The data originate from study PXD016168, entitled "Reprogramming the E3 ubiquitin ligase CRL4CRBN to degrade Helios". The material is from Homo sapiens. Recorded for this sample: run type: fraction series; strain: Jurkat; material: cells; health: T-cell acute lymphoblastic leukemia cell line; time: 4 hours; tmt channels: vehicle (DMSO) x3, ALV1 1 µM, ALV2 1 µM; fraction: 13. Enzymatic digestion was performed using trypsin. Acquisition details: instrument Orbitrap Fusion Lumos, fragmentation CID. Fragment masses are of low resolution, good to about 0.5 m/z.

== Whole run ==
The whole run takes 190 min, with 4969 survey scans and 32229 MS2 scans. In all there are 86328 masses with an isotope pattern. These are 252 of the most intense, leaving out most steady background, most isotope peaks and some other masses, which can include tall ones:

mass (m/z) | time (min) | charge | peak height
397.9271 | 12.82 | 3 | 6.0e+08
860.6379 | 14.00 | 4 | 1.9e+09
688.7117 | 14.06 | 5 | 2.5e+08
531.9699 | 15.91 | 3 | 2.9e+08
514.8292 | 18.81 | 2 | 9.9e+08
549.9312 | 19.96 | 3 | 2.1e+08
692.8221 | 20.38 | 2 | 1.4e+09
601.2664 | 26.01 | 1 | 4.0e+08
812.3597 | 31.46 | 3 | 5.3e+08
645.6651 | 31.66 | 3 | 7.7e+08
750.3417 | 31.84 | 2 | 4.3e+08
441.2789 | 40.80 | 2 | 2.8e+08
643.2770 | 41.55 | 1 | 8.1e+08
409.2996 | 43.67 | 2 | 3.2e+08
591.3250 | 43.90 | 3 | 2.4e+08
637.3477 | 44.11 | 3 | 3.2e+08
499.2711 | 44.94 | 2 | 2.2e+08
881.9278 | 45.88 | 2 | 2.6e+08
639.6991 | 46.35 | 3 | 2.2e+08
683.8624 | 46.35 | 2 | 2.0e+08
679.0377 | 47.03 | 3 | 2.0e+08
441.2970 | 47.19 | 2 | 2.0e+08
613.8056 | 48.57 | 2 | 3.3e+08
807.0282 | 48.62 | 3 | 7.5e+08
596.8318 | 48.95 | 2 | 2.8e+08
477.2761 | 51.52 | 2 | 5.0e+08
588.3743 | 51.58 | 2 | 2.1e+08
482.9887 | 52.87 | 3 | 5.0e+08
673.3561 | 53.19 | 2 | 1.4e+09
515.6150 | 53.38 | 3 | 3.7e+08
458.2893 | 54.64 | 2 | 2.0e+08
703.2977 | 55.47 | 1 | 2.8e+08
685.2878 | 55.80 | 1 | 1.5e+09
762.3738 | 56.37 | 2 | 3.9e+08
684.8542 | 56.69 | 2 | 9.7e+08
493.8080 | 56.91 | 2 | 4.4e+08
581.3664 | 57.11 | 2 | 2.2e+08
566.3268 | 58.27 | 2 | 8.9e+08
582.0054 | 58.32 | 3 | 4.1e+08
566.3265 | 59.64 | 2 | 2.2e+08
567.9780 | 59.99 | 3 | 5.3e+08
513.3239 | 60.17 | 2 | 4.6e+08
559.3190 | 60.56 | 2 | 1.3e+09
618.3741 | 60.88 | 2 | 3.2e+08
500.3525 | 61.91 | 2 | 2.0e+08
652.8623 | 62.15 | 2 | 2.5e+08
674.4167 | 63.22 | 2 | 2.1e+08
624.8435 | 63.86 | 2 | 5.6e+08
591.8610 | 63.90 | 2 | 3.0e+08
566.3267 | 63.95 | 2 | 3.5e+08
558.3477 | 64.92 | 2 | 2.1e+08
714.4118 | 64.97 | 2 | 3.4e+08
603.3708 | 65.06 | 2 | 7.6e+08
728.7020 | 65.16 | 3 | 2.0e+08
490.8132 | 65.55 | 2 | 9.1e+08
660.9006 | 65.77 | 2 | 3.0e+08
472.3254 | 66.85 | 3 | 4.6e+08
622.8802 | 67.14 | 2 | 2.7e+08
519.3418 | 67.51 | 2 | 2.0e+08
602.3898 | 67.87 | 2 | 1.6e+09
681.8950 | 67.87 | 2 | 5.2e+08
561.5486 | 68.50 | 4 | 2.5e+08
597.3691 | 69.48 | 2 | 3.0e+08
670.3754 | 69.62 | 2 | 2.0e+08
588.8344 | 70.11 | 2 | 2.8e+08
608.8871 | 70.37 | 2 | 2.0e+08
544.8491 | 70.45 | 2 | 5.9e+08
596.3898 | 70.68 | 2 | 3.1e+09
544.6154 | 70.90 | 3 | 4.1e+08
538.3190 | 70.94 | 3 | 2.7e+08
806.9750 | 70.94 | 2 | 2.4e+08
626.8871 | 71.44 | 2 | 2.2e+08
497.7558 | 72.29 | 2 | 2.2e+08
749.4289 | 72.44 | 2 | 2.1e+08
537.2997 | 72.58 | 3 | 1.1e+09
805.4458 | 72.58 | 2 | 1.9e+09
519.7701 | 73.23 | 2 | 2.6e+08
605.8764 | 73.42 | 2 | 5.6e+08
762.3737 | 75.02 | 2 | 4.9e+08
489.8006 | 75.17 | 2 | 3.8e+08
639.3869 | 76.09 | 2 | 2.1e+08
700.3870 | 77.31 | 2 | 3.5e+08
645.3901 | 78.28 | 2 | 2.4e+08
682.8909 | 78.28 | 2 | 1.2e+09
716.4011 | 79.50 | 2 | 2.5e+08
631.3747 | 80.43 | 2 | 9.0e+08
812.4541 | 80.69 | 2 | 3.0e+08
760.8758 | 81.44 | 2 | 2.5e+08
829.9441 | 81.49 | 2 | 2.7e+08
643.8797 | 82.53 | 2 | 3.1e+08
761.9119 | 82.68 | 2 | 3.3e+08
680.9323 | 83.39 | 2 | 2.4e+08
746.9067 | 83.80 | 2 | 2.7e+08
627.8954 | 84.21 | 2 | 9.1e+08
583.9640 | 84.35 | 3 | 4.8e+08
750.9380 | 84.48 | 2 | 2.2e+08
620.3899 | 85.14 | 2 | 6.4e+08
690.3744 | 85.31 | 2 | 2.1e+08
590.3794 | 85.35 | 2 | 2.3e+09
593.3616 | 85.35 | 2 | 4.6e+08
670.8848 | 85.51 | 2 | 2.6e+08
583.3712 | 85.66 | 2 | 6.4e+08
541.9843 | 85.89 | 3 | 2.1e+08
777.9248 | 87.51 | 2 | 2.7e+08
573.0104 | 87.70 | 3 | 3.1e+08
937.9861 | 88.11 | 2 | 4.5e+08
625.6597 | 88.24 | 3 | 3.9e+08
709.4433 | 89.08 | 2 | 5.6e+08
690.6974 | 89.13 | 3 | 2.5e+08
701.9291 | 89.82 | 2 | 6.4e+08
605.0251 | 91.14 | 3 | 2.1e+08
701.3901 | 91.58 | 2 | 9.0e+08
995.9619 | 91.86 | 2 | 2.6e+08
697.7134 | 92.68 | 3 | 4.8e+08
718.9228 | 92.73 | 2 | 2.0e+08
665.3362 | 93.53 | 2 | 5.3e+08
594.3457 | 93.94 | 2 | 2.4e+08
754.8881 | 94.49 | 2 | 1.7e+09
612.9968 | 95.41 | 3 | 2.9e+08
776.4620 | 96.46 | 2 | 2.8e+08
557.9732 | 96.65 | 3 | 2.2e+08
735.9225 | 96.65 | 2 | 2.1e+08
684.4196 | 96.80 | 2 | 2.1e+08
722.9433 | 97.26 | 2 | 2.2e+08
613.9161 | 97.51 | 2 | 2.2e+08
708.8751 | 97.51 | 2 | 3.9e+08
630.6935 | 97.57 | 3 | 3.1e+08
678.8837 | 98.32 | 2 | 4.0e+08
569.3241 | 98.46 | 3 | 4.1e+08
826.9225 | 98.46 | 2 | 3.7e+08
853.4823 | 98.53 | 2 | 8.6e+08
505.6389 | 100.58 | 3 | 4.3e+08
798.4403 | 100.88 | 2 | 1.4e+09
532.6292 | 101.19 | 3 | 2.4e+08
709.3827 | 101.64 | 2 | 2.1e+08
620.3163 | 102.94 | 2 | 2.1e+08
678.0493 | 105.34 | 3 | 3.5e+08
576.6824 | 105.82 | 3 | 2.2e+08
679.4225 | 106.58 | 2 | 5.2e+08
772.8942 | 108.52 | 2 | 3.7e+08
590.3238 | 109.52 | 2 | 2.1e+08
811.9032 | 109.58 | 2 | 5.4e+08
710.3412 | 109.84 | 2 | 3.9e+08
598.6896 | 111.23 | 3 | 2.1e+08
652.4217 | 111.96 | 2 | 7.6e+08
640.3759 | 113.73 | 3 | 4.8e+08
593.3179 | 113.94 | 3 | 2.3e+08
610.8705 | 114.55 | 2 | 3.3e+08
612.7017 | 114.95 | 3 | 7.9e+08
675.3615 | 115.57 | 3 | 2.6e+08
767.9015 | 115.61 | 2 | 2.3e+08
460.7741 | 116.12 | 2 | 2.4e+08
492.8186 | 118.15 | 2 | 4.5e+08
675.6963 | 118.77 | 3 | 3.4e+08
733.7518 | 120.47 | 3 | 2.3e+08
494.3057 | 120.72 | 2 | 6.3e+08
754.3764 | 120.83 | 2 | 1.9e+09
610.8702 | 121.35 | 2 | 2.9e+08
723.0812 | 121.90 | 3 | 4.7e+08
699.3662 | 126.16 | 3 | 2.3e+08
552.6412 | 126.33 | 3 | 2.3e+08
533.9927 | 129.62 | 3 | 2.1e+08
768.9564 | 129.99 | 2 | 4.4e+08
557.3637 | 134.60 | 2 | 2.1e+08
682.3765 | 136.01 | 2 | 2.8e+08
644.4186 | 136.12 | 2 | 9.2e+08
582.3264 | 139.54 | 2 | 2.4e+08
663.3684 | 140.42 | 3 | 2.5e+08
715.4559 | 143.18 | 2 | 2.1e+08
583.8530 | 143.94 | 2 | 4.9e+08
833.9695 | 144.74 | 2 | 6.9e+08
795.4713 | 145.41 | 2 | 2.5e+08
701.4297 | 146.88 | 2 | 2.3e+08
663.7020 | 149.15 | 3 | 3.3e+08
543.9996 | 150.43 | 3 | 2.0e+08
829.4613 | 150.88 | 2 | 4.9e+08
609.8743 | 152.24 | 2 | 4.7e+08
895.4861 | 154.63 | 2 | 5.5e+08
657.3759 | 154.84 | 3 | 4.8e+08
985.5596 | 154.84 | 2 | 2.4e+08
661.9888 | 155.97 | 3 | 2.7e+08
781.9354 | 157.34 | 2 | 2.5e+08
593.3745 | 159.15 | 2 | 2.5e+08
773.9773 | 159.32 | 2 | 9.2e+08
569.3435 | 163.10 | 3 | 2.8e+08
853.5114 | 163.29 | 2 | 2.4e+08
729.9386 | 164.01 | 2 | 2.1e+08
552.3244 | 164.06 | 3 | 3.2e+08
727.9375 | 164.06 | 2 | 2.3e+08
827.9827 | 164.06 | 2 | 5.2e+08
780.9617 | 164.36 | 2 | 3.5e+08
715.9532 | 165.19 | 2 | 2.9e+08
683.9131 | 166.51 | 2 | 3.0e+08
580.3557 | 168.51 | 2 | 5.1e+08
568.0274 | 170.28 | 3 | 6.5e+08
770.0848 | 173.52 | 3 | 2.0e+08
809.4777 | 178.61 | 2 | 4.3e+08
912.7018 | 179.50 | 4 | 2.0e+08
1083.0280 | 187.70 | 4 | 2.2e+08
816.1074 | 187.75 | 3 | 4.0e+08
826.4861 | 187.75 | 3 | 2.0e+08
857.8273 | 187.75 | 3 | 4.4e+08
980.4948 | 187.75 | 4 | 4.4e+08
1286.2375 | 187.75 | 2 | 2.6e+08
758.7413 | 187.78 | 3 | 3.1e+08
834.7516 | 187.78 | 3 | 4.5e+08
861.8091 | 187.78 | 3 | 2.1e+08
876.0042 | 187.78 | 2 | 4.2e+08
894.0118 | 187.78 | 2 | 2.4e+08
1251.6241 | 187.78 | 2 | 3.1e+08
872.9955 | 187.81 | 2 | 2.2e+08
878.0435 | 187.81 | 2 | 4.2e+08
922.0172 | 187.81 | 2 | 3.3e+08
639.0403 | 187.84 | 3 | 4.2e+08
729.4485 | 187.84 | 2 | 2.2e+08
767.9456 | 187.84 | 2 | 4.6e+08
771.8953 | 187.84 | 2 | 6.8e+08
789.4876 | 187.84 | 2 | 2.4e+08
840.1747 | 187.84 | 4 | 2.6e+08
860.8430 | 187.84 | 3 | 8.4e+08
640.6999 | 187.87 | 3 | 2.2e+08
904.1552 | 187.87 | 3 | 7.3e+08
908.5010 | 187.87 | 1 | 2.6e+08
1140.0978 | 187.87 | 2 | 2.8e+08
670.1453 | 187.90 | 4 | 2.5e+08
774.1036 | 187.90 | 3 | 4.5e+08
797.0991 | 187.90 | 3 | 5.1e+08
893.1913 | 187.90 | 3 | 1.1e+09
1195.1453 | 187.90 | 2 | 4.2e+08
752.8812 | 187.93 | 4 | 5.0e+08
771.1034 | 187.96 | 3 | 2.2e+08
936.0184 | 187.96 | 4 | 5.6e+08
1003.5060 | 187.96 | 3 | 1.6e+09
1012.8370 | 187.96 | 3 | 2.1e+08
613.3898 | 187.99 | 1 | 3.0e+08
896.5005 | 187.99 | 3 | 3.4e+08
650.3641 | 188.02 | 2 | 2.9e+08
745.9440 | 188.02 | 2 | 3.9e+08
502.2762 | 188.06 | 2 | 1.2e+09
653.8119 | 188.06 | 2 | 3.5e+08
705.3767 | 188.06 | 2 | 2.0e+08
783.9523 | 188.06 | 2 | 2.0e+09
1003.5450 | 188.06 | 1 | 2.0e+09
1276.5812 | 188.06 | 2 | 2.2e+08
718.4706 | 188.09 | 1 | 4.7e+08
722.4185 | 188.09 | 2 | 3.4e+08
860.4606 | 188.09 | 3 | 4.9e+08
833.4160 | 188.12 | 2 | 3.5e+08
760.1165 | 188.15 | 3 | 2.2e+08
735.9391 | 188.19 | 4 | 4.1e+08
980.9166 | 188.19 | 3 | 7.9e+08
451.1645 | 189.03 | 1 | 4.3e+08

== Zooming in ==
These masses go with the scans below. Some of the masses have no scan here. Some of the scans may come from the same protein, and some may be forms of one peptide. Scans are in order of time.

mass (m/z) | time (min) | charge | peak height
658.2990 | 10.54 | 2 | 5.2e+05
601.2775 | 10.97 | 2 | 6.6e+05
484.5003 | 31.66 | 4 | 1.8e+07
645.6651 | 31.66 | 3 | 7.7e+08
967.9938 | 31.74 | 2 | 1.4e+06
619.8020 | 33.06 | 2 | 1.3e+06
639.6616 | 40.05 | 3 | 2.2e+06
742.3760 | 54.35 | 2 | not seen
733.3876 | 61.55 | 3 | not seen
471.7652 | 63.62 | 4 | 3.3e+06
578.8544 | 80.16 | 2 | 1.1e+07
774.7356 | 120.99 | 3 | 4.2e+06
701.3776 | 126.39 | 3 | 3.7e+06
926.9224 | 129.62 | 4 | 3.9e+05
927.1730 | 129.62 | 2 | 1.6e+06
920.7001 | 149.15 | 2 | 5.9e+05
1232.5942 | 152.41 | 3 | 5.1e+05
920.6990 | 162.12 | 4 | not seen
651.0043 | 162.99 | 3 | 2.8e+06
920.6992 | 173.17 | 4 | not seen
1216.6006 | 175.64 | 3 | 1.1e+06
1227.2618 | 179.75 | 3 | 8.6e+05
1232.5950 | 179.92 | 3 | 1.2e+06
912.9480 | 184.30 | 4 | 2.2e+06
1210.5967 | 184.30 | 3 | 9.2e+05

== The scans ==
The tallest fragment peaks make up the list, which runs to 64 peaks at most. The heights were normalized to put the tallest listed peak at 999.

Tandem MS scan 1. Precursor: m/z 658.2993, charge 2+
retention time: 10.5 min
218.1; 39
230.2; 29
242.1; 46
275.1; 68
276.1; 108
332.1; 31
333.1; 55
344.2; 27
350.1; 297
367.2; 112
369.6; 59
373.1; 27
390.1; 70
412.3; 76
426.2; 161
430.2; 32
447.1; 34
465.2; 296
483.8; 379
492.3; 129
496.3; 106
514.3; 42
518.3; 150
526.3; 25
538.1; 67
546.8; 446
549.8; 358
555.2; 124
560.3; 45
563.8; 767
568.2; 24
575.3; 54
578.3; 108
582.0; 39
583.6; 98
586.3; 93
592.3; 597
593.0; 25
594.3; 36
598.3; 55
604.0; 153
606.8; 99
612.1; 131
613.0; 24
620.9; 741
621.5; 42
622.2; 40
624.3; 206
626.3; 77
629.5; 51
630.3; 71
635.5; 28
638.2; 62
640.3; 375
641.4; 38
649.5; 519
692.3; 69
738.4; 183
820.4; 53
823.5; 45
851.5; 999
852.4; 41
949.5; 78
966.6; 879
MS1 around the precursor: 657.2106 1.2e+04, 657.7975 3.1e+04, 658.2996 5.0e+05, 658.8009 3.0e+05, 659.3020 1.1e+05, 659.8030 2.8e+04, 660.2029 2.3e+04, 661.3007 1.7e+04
Matched peaks: b5+ at 851.5, b6+ at 966.6, b7++ at 563.8, b9++ at 620.9, b8++ at 592.3, prec-H2O++ at 649.5, b6++ at 483.8, y4+ at 350.1, y5+ at 465.2, b3+ at 624.3, b4+ at 738.4, b5++ at 426.2, b1+ at 367.2, y6+ at 578.3, b2+ at 496.3, y7+ at 692.3, y8+ at 820.4, y6-H2O+ at 560.3, a5+ at 823.5, b5+ isotope at 852.4, y5-H2O+ at 447.1, y4-H2O+ at 332.1
Top hit: (+229.16)-HEQNIDC(+57.02)GGG
ID confidence: 0.99
From: Calreticulin (CALR, P27797)

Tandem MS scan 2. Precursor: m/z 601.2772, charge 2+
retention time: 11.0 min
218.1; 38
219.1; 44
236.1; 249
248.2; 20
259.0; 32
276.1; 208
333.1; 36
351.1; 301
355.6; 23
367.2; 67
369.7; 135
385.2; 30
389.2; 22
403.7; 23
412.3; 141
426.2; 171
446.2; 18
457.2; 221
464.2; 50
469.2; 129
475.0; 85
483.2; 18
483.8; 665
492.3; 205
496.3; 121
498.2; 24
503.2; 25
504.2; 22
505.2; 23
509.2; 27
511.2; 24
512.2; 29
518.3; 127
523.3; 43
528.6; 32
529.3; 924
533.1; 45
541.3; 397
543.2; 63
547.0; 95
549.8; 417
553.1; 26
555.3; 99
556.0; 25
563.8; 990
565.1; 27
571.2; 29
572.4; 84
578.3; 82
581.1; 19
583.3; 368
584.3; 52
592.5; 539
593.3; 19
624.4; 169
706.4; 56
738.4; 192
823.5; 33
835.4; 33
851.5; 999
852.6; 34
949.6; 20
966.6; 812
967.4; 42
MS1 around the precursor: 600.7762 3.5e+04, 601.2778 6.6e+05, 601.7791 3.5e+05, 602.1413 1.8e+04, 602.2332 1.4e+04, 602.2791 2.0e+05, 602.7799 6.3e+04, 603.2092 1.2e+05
Compared with scan 1, the neutral mass is about 114.04 Da lighter. Recurring here: scan 1's b2+, b3+, b4+, b5+, b5++, b6+, b6++ and b7++. Moved by the same mass: scan 1's y4+ to 236.1 (y2+ here), y5+ to 351.1 (y3+ here), y6+ to 464.2 (y4+ here), y7+ to 578.3 (y5+ here), y8+ to 706.4 (y6+ here).
Matched peaks: b5+ at 851.5, b7++ at 563.8, b6+ at 966.6, b6++ at 483.8, prec-H2O++ at 592.5, y3+ at 351.1, y2+ at 236.1, b4+ at 738.4, b5++ at 426.2, b3+ at 624.4, b4++ at 369.7, b2+ at 496.3, y5+ at 578.3, b1+ at 367.2, y6+ at 706.4, y4+ at 464.2, y2-NH3+ at 219.1, b6+ isotope at 967.4, y2-H2O+ at 218.1, y3-H2O+ at 333.1, b5+ isotope at 852.6, a5+ at 823.5, y7+ at 835.4, b6-NH3+ at 949.6, y4-H2O+ at 446.2
Top hit: (+229.16)-HEQNIDC(+57.02)G
ID confidence: 0.99
From: Calreticulin (CALR, P27797)

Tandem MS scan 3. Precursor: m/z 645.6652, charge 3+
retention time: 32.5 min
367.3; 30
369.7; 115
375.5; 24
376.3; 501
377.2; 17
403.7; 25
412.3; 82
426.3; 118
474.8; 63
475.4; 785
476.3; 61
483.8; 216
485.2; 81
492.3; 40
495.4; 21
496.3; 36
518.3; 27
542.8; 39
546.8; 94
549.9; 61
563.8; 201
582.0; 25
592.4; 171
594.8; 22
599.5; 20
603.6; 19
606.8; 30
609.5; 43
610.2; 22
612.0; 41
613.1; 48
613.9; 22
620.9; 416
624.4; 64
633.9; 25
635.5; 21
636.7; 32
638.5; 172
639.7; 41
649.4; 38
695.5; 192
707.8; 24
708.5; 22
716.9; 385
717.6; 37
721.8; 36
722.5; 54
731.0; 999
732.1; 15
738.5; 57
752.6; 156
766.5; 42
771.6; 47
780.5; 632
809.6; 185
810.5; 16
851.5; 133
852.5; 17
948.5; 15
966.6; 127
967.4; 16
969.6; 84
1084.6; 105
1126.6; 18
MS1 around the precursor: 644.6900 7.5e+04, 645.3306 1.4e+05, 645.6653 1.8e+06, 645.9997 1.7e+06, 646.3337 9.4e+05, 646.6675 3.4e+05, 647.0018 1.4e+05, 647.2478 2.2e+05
Against scan 1, this peptide measures about 619.39 Da heavier. The peaks in common include that scan's b4+, b5+, b5++, b6+, b6++, b7++, b8++ and b9++. Moved by the same mass: scan 1's y4+ to 969.6 (y7+ here), y5+ to 1084.6 (y8+ here).
Matched peaks: b11++ at 731.0, y2+ at 475.4, b12++ at 780.5, y1+ at 376.3, b9++ at 620.9, b6++ at 483.8, b7++ at 563.8, y4+ at 695.5, y6+ at 809.6, y3+ at 638.5, b8++ at 592.4, y5+ at 752.6, b5+ at 851.5, b6+ at 966.6, b5++ at 426.3, b4++ at 369.7, y8+ at 1084.6, y7+ at 969.6, y7++ at 485.2, b3+ at 624.4, y2+ isotope at 476.3, b4+ at 738.5, y8++ at 542.8, b10++ at 649.4, b2+ at 496.3, b1+ at 367.3, y9++ at 599.5, b7+ at 1126.6, b5+ isotope at 852.5, y1+ isotope at 377.2, b6+ isotope at 967.4, y6+ isotope at 810.5
Top hit: (+229.16)-HEQNIDC(+57.02)GGGYVK(+229.16)
ID confidence: 0.99
From: Calreticulin (CALR, P27797)

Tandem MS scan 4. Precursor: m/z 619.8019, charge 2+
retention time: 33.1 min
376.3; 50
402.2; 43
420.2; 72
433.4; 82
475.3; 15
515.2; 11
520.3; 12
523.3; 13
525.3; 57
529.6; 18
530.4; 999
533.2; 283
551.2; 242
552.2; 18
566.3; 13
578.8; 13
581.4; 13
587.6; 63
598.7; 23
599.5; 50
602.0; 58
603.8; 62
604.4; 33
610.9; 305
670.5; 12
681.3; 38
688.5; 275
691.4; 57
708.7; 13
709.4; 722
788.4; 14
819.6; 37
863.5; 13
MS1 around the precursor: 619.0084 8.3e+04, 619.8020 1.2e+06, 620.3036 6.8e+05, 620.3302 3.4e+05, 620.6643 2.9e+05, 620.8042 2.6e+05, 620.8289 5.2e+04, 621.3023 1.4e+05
Matched peaks: y3+ at 530.4, b6+ at 709.4, prec-H2O++ at 610.9, b4-H2O+ at 533.2, y5+ at 688.5, b4+ at 551.2, y2+ at 433.4, b3+ at 420.2, b6-H2O+ at 691.4, y8++ at 525.3, y4-H2O+ at 599.5, y1+ at 376.3, b3-H2O+ at 402.2, a6+ at 681.3, y6+ at 819.6, b5-H2O+ at 604.4, b4+ isotope at 552.2
Top hit: (+42.01)-M(+15.99)ETMASPGK(+229.16)
ID confidence: 0.99
From: Importin subunit alpha-7 (KPNA6, O60684)

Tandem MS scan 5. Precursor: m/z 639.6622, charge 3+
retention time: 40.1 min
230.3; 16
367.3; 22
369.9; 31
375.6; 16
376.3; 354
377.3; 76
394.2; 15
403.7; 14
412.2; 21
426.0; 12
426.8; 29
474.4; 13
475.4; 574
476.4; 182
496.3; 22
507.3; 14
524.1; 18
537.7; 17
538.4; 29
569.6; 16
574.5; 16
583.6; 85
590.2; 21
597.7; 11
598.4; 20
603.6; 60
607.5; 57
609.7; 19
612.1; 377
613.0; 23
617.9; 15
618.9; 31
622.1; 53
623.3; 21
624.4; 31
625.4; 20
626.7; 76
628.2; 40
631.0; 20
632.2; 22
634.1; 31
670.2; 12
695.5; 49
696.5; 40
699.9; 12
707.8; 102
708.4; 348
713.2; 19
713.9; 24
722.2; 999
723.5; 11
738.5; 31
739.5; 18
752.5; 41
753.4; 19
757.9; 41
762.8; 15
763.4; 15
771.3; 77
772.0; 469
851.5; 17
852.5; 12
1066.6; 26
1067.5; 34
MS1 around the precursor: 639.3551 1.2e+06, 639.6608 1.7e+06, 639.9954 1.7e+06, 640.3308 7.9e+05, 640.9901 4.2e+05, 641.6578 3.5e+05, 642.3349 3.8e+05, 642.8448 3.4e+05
Against scan 3, this peptide measures about 18.01 Da lighter. The peaks in common include scan 3's b2+, b3+, b4+, b4++, y1+, y2+, y4+ and y5+. Shifted by that mass, divided by the ion's charge: that scan's b8++ to 583.6, b9++ to 612.1, b11++ to 722.2, b12++ to 771.3, y8+ to 1066.6.
Matched peaks: b11++ at 722.2, y2+ at 475.4, b9++ at 612.1, y1+ at 376.3, y2+ isotope at 476.4, b8++ at 583.6, b12++ at 771.3, y1+ isotope at 377.3, y4+ at 695.5, y5+ at 752.5, b4+ at 738.5, b4++ at 369.9, b3+ at 624.4, y8+ at 1066.6, b1+ at 367.3, b2+ at 496.3, y5+ isotope at 753.4, b4+ isotope at 739.5
Top hit: (+229.16)-HEQNID(-18.01)C(+57.02)GGGYVK(+229.16)
ID confidence: 0.85
From: Calreticulin (CALR, P27797)

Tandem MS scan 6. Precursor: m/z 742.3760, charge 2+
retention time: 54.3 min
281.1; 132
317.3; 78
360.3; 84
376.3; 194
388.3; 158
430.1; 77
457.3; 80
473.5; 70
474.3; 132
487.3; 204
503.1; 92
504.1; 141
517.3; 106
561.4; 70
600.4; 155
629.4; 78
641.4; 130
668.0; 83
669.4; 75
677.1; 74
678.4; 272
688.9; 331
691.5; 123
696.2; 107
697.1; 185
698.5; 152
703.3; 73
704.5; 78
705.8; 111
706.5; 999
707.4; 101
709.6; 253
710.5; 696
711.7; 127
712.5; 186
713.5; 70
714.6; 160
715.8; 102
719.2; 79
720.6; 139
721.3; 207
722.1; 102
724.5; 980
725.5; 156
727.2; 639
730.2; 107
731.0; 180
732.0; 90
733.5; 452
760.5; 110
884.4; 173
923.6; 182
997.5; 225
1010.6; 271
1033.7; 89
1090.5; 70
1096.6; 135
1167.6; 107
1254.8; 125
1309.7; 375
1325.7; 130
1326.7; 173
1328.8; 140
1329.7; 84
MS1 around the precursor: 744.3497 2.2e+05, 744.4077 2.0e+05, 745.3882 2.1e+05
Matched peaks: y6+ at 724.5, prec-H2O++ at 733.5, b10+ at 1309.7, b7+ at 1010.6, y8+ at 997.5, b3+ at 487.3, b6+ at 923.6, y7+ at 884.4, b2+ at 388.3, y6+ isotope at 725.5, b4+ at 600.4, y9+ at 1096.6, y4+ at 474.3, b5+ at 760.5, y10+ at 1167.6, a2+ at 360.3, y4-NH3+ at 457.3, b1+ at 317.3, y5+ at 561.4, b8-NH3+ at 1090.5
Top hit: (+229.16)-SAVLC(+57.02)YSPSDR
ID confidence: 0.99
From: Ankyrin repeat and LEM domain-containing protein 2 (ANKLE2, Q86XL3)

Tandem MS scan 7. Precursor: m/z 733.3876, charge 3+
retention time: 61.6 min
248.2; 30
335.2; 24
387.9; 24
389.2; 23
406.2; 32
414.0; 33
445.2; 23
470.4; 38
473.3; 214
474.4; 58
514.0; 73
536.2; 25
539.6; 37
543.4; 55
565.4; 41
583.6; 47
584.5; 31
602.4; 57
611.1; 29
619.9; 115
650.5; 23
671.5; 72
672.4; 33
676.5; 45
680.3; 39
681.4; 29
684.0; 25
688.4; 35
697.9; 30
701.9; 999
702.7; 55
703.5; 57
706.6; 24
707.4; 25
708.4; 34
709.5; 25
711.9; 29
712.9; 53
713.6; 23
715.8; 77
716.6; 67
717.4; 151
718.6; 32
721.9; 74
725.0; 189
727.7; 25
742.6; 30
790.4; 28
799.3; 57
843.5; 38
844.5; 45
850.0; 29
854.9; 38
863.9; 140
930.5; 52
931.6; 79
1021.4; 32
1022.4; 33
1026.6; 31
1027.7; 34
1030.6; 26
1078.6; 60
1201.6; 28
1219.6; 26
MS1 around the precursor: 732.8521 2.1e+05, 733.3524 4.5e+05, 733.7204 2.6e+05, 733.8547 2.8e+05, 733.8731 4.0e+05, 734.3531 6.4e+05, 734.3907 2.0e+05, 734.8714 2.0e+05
Matched peaks: y2+ at 473.3, y2+ isotope at 474.4, y3+ at 602.4, b7+ at 1030.6
Top hit: (+229.16)-GPMNQC(+57.02)LVATGTHEPK(+229.16)
ID confidence: 0.90
From: Urokinase plasminogen activator surface receptor (PLAUR, Q03405)

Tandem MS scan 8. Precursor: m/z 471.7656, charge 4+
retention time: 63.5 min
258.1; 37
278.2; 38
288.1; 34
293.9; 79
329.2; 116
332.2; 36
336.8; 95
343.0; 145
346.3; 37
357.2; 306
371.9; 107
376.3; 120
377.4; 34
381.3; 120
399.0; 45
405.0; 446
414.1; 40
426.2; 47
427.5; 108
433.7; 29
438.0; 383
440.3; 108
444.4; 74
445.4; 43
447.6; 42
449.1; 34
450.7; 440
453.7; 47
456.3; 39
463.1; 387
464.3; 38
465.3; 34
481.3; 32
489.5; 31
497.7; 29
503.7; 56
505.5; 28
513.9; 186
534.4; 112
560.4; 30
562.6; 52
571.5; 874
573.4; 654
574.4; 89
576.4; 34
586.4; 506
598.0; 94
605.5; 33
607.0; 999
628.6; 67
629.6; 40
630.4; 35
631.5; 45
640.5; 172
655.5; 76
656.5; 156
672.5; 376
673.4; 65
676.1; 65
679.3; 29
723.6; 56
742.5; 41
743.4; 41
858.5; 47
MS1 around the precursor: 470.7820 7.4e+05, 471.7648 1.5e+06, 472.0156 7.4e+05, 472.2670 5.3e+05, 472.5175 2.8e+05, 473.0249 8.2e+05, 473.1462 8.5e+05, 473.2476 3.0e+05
Matched peaks: y9++ at 607.0, y8++ at 571.5, b3+ at 573.4, y9+++ at 405.0, y10+++ at 438.0, b4+ at 672.5, y7++ at 513.9, b9++ at 640.5, y10++ at 656.5, y7+++ at 343.0, y8+++ at 381.3, y1+ at 376.3, y3+ at 534.4, b9+++ at 427.5, y6++ at 440.3, y5++ at 371.9, b4++ at 336.8, y9-H2O++ at 598.0, b3+ isotope at 574.4, b2+ at 444.4, b4+ isotope at 673.4, b6+ at 858.5, b5+ at 743.4, y5+ at 742.5, y1+ isotope at 377.4, y4+ at 605.5
Top hit: (+229.16)-LTEVADFHHAASK(+229.16)
ID confidence: 0.99
From: Ectopic P granules protein 5 homolog (EPG5, Q9HCE0)

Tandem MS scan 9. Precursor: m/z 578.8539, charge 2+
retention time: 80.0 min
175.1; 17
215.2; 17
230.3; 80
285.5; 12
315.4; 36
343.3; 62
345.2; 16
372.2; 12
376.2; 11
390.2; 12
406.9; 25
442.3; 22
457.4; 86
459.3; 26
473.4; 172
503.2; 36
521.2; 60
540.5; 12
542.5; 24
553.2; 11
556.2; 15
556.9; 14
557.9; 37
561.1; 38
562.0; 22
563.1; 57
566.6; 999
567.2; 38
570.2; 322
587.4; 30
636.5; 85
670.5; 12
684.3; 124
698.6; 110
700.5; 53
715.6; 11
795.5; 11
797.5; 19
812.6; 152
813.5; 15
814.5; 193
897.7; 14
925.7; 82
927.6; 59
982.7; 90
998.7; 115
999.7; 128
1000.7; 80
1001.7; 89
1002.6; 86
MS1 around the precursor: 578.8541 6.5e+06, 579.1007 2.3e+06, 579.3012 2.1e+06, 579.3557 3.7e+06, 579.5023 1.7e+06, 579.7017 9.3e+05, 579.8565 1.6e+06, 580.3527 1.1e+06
Matched peaks: prec-H2O++ at 570.2, y7+ at 814.5, b5+ at 812.6, b4+ at 698.6, b7+ at 982.7, b2+ at 457.4, b6+ at 925.7, y4++ at 230.3, b1+ at 343.3, y6+ at 700.5, a1+ at 315.4, y5+ at 587.4, y4+ at 459.3, a3+ at 542.5, y4-NH3+ at 442.3, b5+ isotope at 813.5
Top hit: (+229.16)-LNLQNIGR
ID confidence: 0.99
From: Ankyrin repeat and LEM domain-containing protein 2 (ANKLE2, Q86XL3)

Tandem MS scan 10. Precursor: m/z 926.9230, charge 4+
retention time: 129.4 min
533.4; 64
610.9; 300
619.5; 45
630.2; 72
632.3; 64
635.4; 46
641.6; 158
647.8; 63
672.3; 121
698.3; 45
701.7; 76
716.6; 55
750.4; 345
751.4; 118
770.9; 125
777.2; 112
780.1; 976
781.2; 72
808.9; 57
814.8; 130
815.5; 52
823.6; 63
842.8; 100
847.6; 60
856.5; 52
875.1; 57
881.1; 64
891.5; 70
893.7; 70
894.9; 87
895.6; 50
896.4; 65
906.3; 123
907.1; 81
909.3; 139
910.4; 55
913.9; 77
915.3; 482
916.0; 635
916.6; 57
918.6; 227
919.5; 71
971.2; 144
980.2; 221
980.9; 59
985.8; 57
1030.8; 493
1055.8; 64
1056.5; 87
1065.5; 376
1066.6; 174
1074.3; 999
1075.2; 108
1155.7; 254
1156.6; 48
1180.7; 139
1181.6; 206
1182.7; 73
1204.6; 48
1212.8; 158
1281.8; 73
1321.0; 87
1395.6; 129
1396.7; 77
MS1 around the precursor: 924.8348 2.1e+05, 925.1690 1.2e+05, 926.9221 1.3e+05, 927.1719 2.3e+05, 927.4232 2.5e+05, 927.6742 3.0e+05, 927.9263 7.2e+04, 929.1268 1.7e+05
Matched peaks: y15++ at 1074.3, b11++ at 780.1, y14++ at 1030.8, y12++ at 915.3, b7+ at 1065.5, b4+ at 750.4, y16++ at 1155.7, b6+ at 918.6, y13++ at 980.2, b7+ isotope at 1066.6, y17++ at 1212.8, b9++ at 641.6, y13-H2O++ at 971.2, b8+ at 1180.7, b10+ at 1395.6, y16+++ at 770.9, b4+ isotope at 751.4, y18+++ at 842.8, y19++ at 1321.0, b10+ isotope at 1396.7, b9+ at 1281.8, b6+ isotope at 919.5, y5+ at 893.7, b5+ at 847.6, b3+ at 635.4, y3+ at 619.5
Top hit: (+229.16)-YLEDPAFDTNYSTEPC(+57.02)WQYSDHHENK(+229.16)
ID confidence: 0.99
From: Mitogen-activated protein kinase 6 (MAPK6, Q16659)

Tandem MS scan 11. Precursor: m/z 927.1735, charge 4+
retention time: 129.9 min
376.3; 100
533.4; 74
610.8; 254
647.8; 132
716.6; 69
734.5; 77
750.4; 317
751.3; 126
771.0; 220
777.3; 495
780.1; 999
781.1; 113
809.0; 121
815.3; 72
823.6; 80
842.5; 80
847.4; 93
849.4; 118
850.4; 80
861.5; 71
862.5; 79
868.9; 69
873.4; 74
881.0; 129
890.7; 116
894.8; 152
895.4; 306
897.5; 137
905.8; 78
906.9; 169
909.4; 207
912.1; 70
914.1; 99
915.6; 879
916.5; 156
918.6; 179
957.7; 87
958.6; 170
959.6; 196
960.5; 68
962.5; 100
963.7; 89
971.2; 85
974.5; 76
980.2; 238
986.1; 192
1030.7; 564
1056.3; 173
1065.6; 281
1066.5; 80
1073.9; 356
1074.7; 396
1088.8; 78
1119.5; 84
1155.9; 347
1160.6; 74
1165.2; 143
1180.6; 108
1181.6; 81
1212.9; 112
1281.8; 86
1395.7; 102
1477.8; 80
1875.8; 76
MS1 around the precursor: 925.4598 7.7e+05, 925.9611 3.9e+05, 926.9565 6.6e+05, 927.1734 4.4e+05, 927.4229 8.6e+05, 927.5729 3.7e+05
Matched peaks: b11++ at 780.1, y12++ at 915.6, y14++ at 1030.7, y15++ at 1073.9, y16++ at 1155.9, b4+ at 750.4, b7+ at 1065.6, y13++ at 980.2, y16+++ at 771.0, y22+++ at 986.1, b6+ at 918.6, y19+++ at 881.0, b4+ isotope at 751.3, y17+++ at 809.0, y17++ at 1212.9, b8+ at 1180.6, b10+ at 1395.7, y1+ at 376.3, b5+ at 847.4, b9+ at 1281.8, y13-H2O++ at 971.2, b8+ isotope at 1181.6, b12++ at 823.6, y18+++ at 842.5, b7+ isotope at 1066.5, b14+ at 1875.8, b7++ at 533.4, y15+++ at 716.6
Top hit: (+229.16)-YLEDPAFDTNYSTEPC(+57.02)WQYSDHHENK(+229.16) selected as M+1
ID confidence: 0.90
From: Mitogen-activated protein kinase 6 (MAPK6, Q16659)

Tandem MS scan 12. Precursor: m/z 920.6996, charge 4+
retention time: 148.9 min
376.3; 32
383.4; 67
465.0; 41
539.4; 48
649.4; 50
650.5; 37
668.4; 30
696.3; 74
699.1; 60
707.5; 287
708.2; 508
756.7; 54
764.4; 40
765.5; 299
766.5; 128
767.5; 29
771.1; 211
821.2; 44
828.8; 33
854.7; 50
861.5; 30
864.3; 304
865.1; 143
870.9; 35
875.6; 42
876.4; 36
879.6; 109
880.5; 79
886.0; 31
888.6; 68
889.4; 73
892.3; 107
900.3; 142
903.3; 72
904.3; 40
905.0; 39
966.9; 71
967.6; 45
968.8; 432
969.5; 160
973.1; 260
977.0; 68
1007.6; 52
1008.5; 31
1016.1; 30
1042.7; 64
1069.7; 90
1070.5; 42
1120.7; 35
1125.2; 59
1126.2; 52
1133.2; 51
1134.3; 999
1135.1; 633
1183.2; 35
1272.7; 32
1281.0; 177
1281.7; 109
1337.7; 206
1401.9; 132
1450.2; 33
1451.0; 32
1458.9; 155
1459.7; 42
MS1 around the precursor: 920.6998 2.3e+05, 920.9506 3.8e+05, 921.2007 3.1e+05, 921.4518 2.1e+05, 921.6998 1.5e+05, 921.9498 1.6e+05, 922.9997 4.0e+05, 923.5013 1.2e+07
Matched peaks: b14++ at 1134.3, y4+ at 765.5, y10++ at 707.5, b17++ at 1281.0, y4+ isotope at 766.5, y5+ at 879.6, b13++ at 1069.7, y4++ at 383.4, y6+ at 1007.6, y2+ at 539.4, b4++ at 465.0, y7+ at 1120.7, y1+ at 376.3, y6+ isotope at 1008.5, y5-H2O+ at 861.5, y3+ at 668.4
Top hit: (+229.16)-K(+229.16)PEDW(+31.99)DEEMDGEWEPPVIQNPEYK(+229.16)
ID confidence: 0.50
Competing matches: (+229.16)-K(+229.16)PEDWDEEMDGEW(+31.99)EPPVIQNPEYK(+229.16), 0.15; (+229.16)-K(+229.16)PEDWDEEM(+31.99)DGEWEPPVIQNPEYK(+229.16), 0.15
From: Calreticulin (CALR, P27797)

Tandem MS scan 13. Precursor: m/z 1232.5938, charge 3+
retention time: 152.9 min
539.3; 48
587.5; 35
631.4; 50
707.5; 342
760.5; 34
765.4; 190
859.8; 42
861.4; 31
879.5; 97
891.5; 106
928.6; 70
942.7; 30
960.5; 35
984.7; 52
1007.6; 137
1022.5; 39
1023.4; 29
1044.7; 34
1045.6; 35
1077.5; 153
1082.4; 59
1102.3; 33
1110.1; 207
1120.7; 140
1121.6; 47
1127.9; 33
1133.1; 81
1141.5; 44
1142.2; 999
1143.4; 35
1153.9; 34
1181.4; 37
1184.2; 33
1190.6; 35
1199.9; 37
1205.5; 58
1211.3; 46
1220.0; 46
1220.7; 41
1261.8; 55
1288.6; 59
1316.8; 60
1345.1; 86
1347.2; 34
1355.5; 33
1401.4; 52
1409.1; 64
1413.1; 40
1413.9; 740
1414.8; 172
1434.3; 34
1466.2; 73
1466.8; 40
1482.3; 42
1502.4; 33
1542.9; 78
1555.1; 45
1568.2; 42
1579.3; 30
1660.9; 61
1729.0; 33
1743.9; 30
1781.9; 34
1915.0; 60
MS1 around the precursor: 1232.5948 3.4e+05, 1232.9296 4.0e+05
Matched peaks: b14++ at 1142.2, y10+ at 1413.9, y10++ at 707.5, y4+ at 765.4, y10+ isotope at 1414.8, b13++ at 1077.5, y7+ at 1120.7, y6+ at 1007.6, b10++ at 891.5, y5+ at 879.5, b18++ at 1345.1, b14-H2O++ at 1133.1, y11+ at 1542.9, b20++ at 1466.2, b4+ at 928.6, b19++ at 1409.1, b23++ at 1660.9, y14+ at 1915.0, y9+ at 1316.8, b17++ at 1288.6, b6+ at 1261.8, b12++ at 984.7, b6++ at 631.4, y2+ at 539.3, y7+ isotope at 1121.6, y23++ at 1555.1, b15++ at 1190.6, b1+ at 587.5, b10+ at 1781.9, b8++ at 760.5, y12+ at 1729.0, y5-H2O+ at 861.4, b22++ at 1579.3
Top hit: (+229.16)-K(+229.16)PEDW(+31.99)DEEM(+15.99)DGEWEPPVIQNPEYK(+229.16)
ID confidence: 0.85
From: Calreticulin (CALR, P27797)

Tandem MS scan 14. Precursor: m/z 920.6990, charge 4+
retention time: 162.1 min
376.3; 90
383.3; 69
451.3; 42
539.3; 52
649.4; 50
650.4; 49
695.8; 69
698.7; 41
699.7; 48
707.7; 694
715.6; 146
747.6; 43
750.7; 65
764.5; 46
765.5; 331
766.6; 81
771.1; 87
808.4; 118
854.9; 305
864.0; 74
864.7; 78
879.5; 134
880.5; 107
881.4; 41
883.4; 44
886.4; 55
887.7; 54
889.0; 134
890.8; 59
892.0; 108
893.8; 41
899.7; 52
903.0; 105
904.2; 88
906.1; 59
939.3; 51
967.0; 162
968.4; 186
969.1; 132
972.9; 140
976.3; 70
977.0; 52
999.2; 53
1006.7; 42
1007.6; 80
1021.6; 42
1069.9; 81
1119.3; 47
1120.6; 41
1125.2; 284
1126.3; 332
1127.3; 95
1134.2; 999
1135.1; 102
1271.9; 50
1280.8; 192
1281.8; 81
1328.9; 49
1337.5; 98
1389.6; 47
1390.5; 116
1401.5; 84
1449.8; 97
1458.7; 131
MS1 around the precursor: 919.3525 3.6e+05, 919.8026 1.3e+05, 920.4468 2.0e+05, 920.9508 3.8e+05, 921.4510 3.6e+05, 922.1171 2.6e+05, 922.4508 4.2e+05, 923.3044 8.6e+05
Matched peaks: b14++ at 1134.2, y10++ at 707.7, y4+ at 765.5, b14-H2O++ at 1125.2, b17++ at 1280.8, y5+ at 879.5, b20++ at 1458.7, b7+ at 1390.5, b18++ at 1337.5, y1+ at 376.3, b19++ at 1401.5, y4+ isotope at 766.6, b13++ at 1069.9, y6+ at 1007.6, b7++ at 695.8, y4++ at 383.3, y2+ at 539.3, b10++ at 883.4, y4-H2O+ at 747.6, y15-H2O++ at 1006.7
Top hit: (+229.16)-K(+229.16)PEDW(+31.99)DEEMDGEWEPPVIQNPEYK(+229.16)
ID confidence: 0.35
From: Calreticulin (CALR, P27797), if the peptide is right

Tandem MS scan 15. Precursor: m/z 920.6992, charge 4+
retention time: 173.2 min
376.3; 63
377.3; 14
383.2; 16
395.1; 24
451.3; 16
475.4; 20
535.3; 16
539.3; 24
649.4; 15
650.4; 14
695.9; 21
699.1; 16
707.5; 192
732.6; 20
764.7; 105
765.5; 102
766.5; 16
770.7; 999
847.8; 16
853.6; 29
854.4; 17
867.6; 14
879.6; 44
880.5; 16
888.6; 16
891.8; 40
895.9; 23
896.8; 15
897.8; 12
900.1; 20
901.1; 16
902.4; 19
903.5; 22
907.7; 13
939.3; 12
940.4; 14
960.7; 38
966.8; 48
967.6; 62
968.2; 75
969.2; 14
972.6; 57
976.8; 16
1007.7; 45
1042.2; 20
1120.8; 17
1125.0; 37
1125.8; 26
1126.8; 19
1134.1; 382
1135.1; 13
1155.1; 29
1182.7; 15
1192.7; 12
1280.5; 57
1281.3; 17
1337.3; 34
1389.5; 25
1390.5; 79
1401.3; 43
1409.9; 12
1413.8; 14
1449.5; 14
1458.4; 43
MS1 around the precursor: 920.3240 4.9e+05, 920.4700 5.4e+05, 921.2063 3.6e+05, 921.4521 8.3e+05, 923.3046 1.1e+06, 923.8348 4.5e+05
Matched peaks: b14++ at 1134.1, y10++ at 707.5, y1+ at 376.3, b17++ at 1280.5, y6+ at 1007.7, y5+ at 879.6, b20++ at 1458.4, b19++ at 1401.3, b12++ at 960.7, b14-H2O++ at 1125.0, b18++ at 1337.3, y2+ at 539.3, b11++ at 895.9, y5+ isotope at 880.5, y1+ isotope at 377.3
Top hit: (+229.16)-K(+229.16)PEDWDEEMDGEW(+31.99)EPPVIQNPEYK(+229.16)
ID confidence: 0.15
Competing matches: (+229.16)-K(+229.16)PEDW(+31.99)DEEMDGEWEPPVIQNPEYK(+229.16), 0.15
From: Calreticulin (CALR, P27797), if the peptide is right

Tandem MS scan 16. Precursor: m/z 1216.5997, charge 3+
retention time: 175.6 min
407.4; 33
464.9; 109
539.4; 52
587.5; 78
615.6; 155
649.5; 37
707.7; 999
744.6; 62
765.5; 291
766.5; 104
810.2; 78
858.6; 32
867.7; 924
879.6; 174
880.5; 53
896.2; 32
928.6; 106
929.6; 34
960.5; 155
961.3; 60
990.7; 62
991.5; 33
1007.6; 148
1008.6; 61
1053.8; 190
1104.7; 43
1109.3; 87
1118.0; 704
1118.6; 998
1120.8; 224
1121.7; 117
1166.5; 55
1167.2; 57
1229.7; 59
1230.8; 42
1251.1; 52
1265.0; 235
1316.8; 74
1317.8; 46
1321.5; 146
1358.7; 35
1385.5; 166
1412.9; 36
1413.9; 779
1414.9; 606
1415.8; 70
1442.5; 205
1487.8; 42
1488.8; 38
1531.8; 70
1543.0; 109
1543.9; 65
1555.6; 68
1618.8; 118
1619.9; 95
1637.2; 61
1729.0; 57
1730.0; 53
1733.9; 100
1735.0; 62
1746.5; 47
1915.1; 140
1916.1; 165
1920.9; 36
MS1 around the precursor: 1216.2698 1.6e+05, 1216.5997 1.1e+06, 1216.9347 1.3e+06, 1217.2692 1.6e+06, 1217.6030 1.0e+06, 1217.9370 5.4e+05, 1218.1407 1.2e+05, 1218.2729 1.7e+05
Compared with scan 13, this peptide measures about 47.98 Da lighter. The peaks in common include that scan's y6+, y7+, y9+, y10+, y10++, y11+, y12+ and y14+. Moved by the same mass, divided by the ion's charge: scan 13's b10+ to 1733.9, b10++ to 867.7, b12++ to 960.5, b13++ to 1053.8, b14++ to 1118.0.
Matched peaks: y10++ at 707.7, b10++ at 867.7, y10+ at 1413.9, b14++ at 1118.0, y10+ isotope at 1414.9, y4+ at 765.5, b17++ at 1265.0, y7+ at 1120.8, b20++ at 1442.5, b13++ at 1053.8, y5+ at 879.6, b19++ at 1385.5, y14+ isotope at 1916.1, b6++ at 615.6, b12++ at 960.5, y6+ at 1007.6, b18++ at 1321.5, y14+ at 1915.1, b9+ at 1618.8, y7+ isotope at 1121.7, y11+ at 1543.0, b4++ at 464.9, b4+ at 928.6, y4+ isotope at 766.5, b10+ at 1733.9, b9+ isotope at 1619.9, b14-H2O++ at 1109.3, b1+ at 587.5, y9+ at 1316.8, b22++ at 1555.6, y11+ isotope at 1543.9, b8++ at 744.6, b10+ isotope at 1735.0, y6-NH3+ at 990.7, y6+ isotope at 1008.6, b6+ at 1229.7, y12+ at 1729.0, b15++ at 1166.5, y12+ isotope at 1730.0, y5+ isotope at 880.5, y2+ at 539.4, y9+ isotope at 1317.8, b8+ at 1487.8, b6+ isotope at 1230.8, b8+ isotope at 1488.8, b7+ at 1358.7, y6-NH3+ isotope at 991.5, b3++ at 407.4, b11++ at 896.2
Top hit: (+229.16)-K(+229.16)PEDWDEEMDGEWEPPVIQNPEYK(+229.16)
ID confidence: 0.99
From: Calreticulin (CALR, P27797)

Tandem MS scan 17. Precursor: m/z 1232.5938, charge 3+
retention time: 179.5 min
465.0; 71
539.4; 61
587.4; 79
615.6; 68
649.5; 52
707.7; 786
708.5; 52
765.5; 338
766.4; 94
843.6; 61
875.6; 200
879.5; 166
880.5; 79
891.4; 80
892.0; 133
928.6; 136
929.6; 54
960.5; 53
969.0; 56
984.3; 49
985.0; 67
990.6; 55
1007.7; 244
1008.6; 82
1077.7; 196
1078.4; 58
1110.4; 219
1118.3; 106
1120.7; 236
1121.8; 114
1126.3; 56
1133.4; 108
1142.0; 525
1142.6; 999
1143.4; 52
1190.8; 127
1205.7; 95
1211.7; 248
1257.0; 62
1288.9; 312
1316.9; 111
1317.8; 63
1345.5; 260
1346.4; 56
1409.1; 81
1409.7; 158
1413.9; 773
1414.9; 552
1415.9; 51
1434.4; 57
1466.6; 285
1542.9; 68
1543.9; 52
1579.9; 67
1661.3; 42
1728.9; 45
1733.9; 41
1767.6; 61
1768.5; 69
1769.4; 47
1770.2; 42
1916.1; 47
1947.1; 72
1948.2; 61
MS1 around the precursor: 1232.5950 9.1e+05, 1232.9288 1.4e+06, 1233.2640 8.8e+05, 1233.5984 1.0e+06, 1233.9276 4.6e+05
Matched peaks: nothing assigned
Top hit: unassigned

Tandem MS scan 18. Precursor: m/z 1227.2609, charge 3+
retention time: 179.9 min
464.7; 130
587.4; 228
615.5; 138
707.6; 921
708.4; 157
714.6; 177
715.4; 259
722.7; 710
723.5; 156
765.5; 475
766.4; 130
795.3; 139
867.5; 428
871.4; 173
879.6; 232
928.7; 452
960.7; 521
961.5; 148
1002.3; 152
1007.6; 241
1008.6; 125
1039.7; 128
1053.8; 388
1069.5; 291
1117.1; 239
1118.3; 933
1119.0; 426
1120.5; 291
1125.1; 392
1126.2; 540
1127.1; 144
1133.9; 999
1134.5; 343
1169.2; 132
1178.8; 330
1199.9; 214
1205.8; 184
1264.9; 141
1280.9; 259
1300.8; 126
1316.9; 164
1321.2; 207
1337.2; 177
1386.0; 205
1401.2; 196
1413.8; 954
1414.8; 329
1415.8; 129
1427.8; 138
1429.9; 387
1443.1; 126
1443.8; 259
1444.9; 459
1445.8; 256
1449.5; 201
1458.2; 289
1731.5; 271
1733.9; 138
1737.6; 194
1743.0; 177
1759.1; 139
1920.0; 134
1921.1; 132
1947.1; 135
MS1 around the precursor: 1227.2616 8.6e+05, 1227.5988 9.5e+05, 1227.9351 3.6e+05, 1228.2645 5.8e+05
Relative to scan 13, this peptide measures about 16.00 Da lighter. Shared peaks include scan 13's b4+, y4+, y5+, y6+, y7+, y9+, y10+ and y10++. Moved by the same mass, divided by the ion's charge: that scan's b13++ to 1069.5, b14++ to 1133.9, b17++ to 1280.9, b18++ to 1337.2, b19++ to 1401.2.
Matched peaks: b14++ at 1133.9, y10+ at 1413.8, y10++ at 707.6, b12++ at 960.7, y4+ at 765.5, b4+ at 928.7, b10++ at 867.5, b14-H2O++ at 1125.1, y10+ isotope at 1414.8, b13++ at 1069.5, y7+ at 1120.5, b20++ at 1458.2, b17++ at 1280.9, y6+ at 1007.6, y5+ at 879.6, b1+ at 587.4, b20-H2O++ at 1449.5, b19++ at 1401.2, y12-H2O+ at 1743.0, b18++ at 1337.2, y9+ at 1316.9, b6++ at 615.5, b10+ at 1733.9, y14+ at 1947.1, b12+ at 1920.0, b12+ isotope at 1921.1, b4++ at 464.7, y4+ isotope at 766.4, y6+ isotope at 1008.6
Top hit: (+229.16)-K(+229.16)PEDWDEEMDGEW(+31.99)EPPVIQNPEYK(+229.16)
ID confidence: 0.90
From: Calreticulin (CALR, P27797)

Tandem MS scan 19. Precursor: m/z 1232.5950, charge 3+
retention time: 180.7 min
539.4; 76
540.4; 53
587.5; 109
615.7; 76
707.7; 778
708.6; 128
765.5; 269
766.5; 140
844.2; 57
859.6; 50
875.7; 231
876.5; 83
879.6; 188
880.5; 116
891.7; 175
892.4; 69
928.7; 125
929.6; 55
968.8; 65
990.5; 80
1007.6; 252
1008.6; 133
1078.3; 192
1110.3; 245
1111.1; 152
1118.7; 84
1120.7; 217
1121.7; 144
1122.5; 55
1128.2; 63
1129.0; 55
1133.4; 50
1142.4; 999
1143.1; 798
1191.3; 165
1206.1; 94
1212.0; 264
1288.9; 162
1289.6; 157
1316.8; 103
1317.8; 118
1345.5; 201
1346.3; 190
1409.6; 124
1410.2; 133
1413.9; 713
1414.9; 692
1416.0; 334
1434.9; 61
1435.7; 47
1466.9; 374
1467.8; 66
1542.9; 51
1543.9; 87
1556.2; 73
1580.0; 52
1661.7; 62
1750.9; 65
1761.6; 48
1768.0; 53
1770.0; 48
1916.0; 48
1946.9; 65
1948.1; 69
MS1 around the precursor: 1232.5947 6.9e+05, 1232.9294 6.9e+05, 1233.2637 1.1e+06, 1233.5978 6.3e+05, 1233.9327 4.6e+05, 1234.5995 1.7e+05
Same precursor as scan 13, but 28 min later. A modification may sit on another residue here, which would move the fragments between the two sites. The peaks in common include scan 13's y4+, y5+, y6+, y7+, y9+, y10+, y10++ and y11+.
Matched peaks: b14++ at 1142.4, y10++ at 707.7, y10+ at 1413.9, y10+ isotope at 1414.9, y4+ at 765.5, y6+ at 1007.6, b10++ at 875.7, y7+ at 1120.7, b18++ at 1345.5, y5+ at 879.6, b17++ at 1288.9, y7+ isotope at 1121.7, y4+ isotope at 766.5, y6+ isotope at 1008.6, b4+ at 928.7, b19++ at 1409.6, y5+ isotope at 880.5, b1+ at 587.5, y9+ at 1316.8, y6-NH3+ at 990.5, y2+ at 539.4, b6++ at 615.7, y14+ isotope at 1948.1, b12++ at 968.8, y14+ at 1946.9, b4+ isotope at 929.6, y11+ at 1542.9
Top hit: (+229.16)-K(+229.16)PEDWDEEM(+15.99)DGEW(+31.99)EPPVIQNPEYK(+229.16)
ID confidence: 0.80
Competing matches: (+229.16)-K(+229.16)PEDW(+31.99)DEEM(+15.99)DGEWEPPVIQNPEYK(+229.16), 0.10
From: Calreticulin (CALR, P27797)

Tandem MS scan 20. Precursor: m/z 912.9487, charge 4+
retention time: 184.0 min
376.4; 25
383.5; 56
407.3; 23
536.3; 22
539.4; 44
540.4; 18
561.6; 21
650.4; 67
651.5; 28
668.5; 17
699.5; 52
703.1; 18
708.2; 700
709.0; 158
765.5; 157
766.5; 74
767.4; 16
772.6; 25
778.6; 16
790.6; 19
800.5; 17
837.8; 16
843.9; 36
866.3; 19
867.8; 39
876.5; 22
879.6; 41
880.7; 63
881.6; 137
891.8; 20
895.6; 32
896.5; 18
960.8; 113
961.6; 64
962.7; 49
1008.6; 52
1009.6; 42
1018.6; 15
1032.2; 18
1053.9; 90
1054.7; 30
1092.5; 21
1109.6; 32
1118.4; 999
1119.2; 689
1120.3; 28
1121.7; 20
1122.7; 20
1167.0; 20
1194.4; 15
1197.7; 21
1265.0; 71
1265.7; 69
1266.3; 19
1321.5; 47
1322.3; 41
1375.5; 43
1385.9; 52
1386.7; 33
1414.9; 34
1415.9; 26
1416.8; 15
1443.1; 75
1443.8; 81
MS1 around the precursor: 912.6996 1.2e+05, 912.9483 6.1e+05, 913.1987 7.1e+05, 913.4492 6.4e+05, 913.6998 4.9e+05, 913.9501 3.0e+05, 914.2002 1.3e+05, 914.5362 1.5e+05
Relative to scan 16, this peptide measures about 0.99 Da heavier. The peaks in common include that scan's b3++, b12++, b13++, b14++, b19++, y2+, y4+ and y5+.
Matched peaks: b14++ at 1118.4, y10++ at 708.2, y4+ at 765.5, b12++ at 960.8, b13++ at 1053.9, y4+ isotope at 766.5, y3-H2O+ at 650.4, y4++ at 383.5, y6+ at 1008.6, b19++ at 1385.9, y2+ at 539.4, y6+ isotope at 1009.6, y5+ at 879.6, y10+ at 1414.9, y10+ isotope at 1415.9, y11++ at 772.6, y1+ at 376.4, b3++ at 407.3, y7+ at 1121.7, y2+ isotope at 540.4
Top hit: (+229.16)-K(+229.16)PEDWDEEMDGEWEPPVIQ(+0.98)NPEYK(+229.16)
ID confidence: 0.55
Competing matches: (+229.16)-K(+229.16)PEDWDEEMDGEWEPPVIQN(+0.98)PEYK(+229.16), 0.40
From: Calreticulin (CALR, P27797)

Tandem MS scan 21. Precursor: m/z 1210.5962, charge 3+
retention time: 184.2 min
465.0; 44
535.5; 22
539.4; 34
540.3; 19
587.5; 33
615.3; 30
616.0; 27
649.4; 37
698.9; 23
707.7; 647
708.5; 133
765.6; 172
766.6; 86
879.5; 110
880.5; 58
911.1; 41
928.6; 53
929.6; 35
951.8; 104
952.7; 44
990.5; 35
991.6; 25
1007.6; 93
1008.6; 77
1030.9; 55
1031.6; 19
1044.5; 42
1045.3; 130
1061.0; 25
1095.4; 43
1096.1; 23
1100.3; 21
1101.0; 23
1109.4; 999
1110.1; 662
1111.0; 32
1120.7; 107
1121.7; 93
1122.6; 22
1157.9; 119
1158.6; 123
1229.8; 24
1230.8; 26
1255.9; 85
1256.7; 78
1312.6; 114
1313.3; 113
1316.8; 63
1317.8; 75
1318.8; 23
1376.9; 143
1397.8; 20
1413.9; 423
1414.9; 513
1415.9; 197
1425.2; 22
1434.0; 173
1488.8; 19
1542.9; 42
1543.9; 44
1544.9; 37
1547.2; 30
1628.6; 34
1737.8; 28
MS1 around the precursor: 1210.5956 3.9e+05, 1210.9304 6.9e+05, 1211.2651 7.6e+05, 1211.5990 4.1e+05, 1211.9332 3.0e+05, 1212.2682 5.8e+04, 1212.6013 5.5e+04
Matched peaks: b14++ at 1109.4, y10++ at 707.7, y10+ at 1413.9, y4+ at 765.6, b15++ at 1157.9, b18++ at 1312.6, y5+ at 879.5, y7+ at 1120.7, b12++ at 951.8, y7+ isotope at 1121.7, y6+ at 1007.6, y4+ isotope at 766.6, b17++ at 1255.9, y9+ at 1316.8, y5+ isotope at 880.5, b4+ at 928.6, y11+ isotope at 1543.9, b4++ at 465.0, y11+ at 1542.9, b13++ at 1044.5, y6-NH3+ at 990.5, y2+ at 539.4, b1+ at 587.5, y6-NH3+ isotope at 991.6, b6+ at 1229.8
Top hit: (+229.16)-K(+229.16)PEDWDEEMD(-18.01)GEWEPPVIQNPEYK(+229.16)
ID confidence: 0.40
Competing matches: (+229.16)-K(+229.16)PEDWDEE(-18.01)MDGEWEPPVIQNPEYK(+229.16), 0.15; (+229.16)-K(+229.16)PEDWDE(-18.01)EMDGEWEPPVIQNPEYK(+229.16), 0.15; (+229.16)-K(+229.16)PEDWDEEMDGE(-18.01)WEPPVIQNPEYK(+229.16), 0.10
From: Calreticulin (CALR, P27797), if the peptide is right

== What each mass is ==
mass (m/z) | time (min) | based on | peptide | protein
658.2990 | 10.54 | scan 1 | (+229.16)-HEQNIDC(+57.02)GGG | CALR
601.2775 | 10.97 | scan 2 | (+229.16)-HEQNIDC(+57.02)G | CALR
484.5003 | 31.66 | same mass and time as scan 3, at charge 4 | (+229.16)-HEQNIDC(+57.02)GGGYVK(+229.16) | CALR
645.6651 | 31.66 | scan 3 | (+229.16)-HEQNIDC(+57.02)GGGYVK(+229.16) | CALR
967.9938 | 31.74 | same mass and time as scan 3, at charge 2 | (+229.16)-HEQNIDC(+57.02)GGGYVK(+229.16) | CALR
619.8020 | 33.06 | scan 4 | (+42.01)-M(+15.99)ETMASPGK(+229.16) | KPNA6
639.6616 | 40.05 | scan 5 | (+229.16)-HEQNID(-18.01)C(+57.02)GGGYVK(+229.16) | CALR
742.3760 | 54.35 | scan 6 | (+229.16)-SAVLC(+57.02)YSPSDR | ANKLE2
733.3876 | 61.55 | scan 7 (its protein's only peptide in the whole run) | (+229.16)-GPMNQC(+57.02)LVATGTHEPK(+229.16) | PLAUR (rests on one peptide)
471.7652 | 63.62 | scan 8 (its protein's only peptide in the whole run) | (+229.16)-LTEVADFHHAASK(+229.16) | EPG5 (rests on one peptide)
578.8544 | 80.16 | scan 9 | (+229.16)-LNLQNIGR | ANKLE2
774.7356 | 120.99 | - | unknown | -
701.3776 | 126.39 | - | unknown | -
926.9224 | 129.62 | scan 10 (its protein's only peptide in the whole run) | (+229.16)-YLEDPAFDTNYSTEPC(+57.02)WQYSDHHENK(+229.16) | MAPK6 (rests on one peptide)
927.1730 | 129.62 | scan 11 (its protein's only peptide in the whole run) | (+229.16)-YLEDPAFDTNYSTEPC(+57.02)WQYSDHHENK(+229.16) selected as M+1 | MAPK6 (rests on one peptide)
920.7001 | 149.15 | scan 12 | (+229.16)-K(+229.16)PEDW(+31.99)DEEMDGEWEPPVIQNPEYK(+229.16) (site uncertain) | CALR
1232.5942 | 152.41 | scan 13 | (+229.16)-K(+229.16)PEDW(+31.99)DEEM(+15.99)DGEWEPPVIQNPEYK(+229.16) | CALR
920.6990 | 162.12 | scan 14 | (+229.16)-K(+229.16)PEDW(+31.99)DEEMDGEWEPPVIQNPEYK(+229.16) (only a guess) | CALR, if the peptide is right
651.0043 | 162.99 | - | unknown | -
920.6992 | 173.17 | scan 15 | (+229.16)-K(+229.16)PEDWDEEMDGEW(+31.99)EPPVIQNPEYK(+229.16) (only a guess) | CALR, if the peptide is right
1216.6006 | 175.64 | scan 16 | (+229.16)-K(+229.16)PEDWDEEMDGEWEPPVIQNPEYK(+229.16) | CALR
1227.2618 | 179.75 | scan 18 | (+229.16)-K(+229.16)PEDWDEEMDGEW(+31.99)EPPVIQNPEYK(+229.16) | CALR
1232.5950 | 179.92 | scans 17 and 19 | (+229.16)-K(+229.16)PEDWDEEM(+15.99)DGEW(+31.99)EPPVIQNPEYK(+229.16) (site uncertain) | CALR
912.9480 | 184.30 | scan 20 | (+229.16)-K(+229.16)PEDWDEEMDGEWEPPVIQ(+0.98)NPEYK(+229.16) (site uncertain) | CALR
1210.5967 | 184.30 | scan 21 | (+229.16)-K(+229.16)PEDWDEEMD(-18.01)GEWEPPVIQNPEYK(+229.16) (only a guess) | CALR, if the peptide is right

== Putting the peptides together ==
- Scans 1, 2, 3, 5, 12, 13, 16, 18, 19 and 20: 4 peptides of Calreticulin (CALR, P27797). These scans cover residues 99-111 and 249-272 of its 417 residues. Scans 14, 15 and 21 may belong here too.
- Scans 6 and 9: 2 peptides of Ankyrin repeat and LEM domain-containing protein 2 (ANKLE2, Q86XL3). These scans cover residues 739-746 and 860-870 of its 938 residues.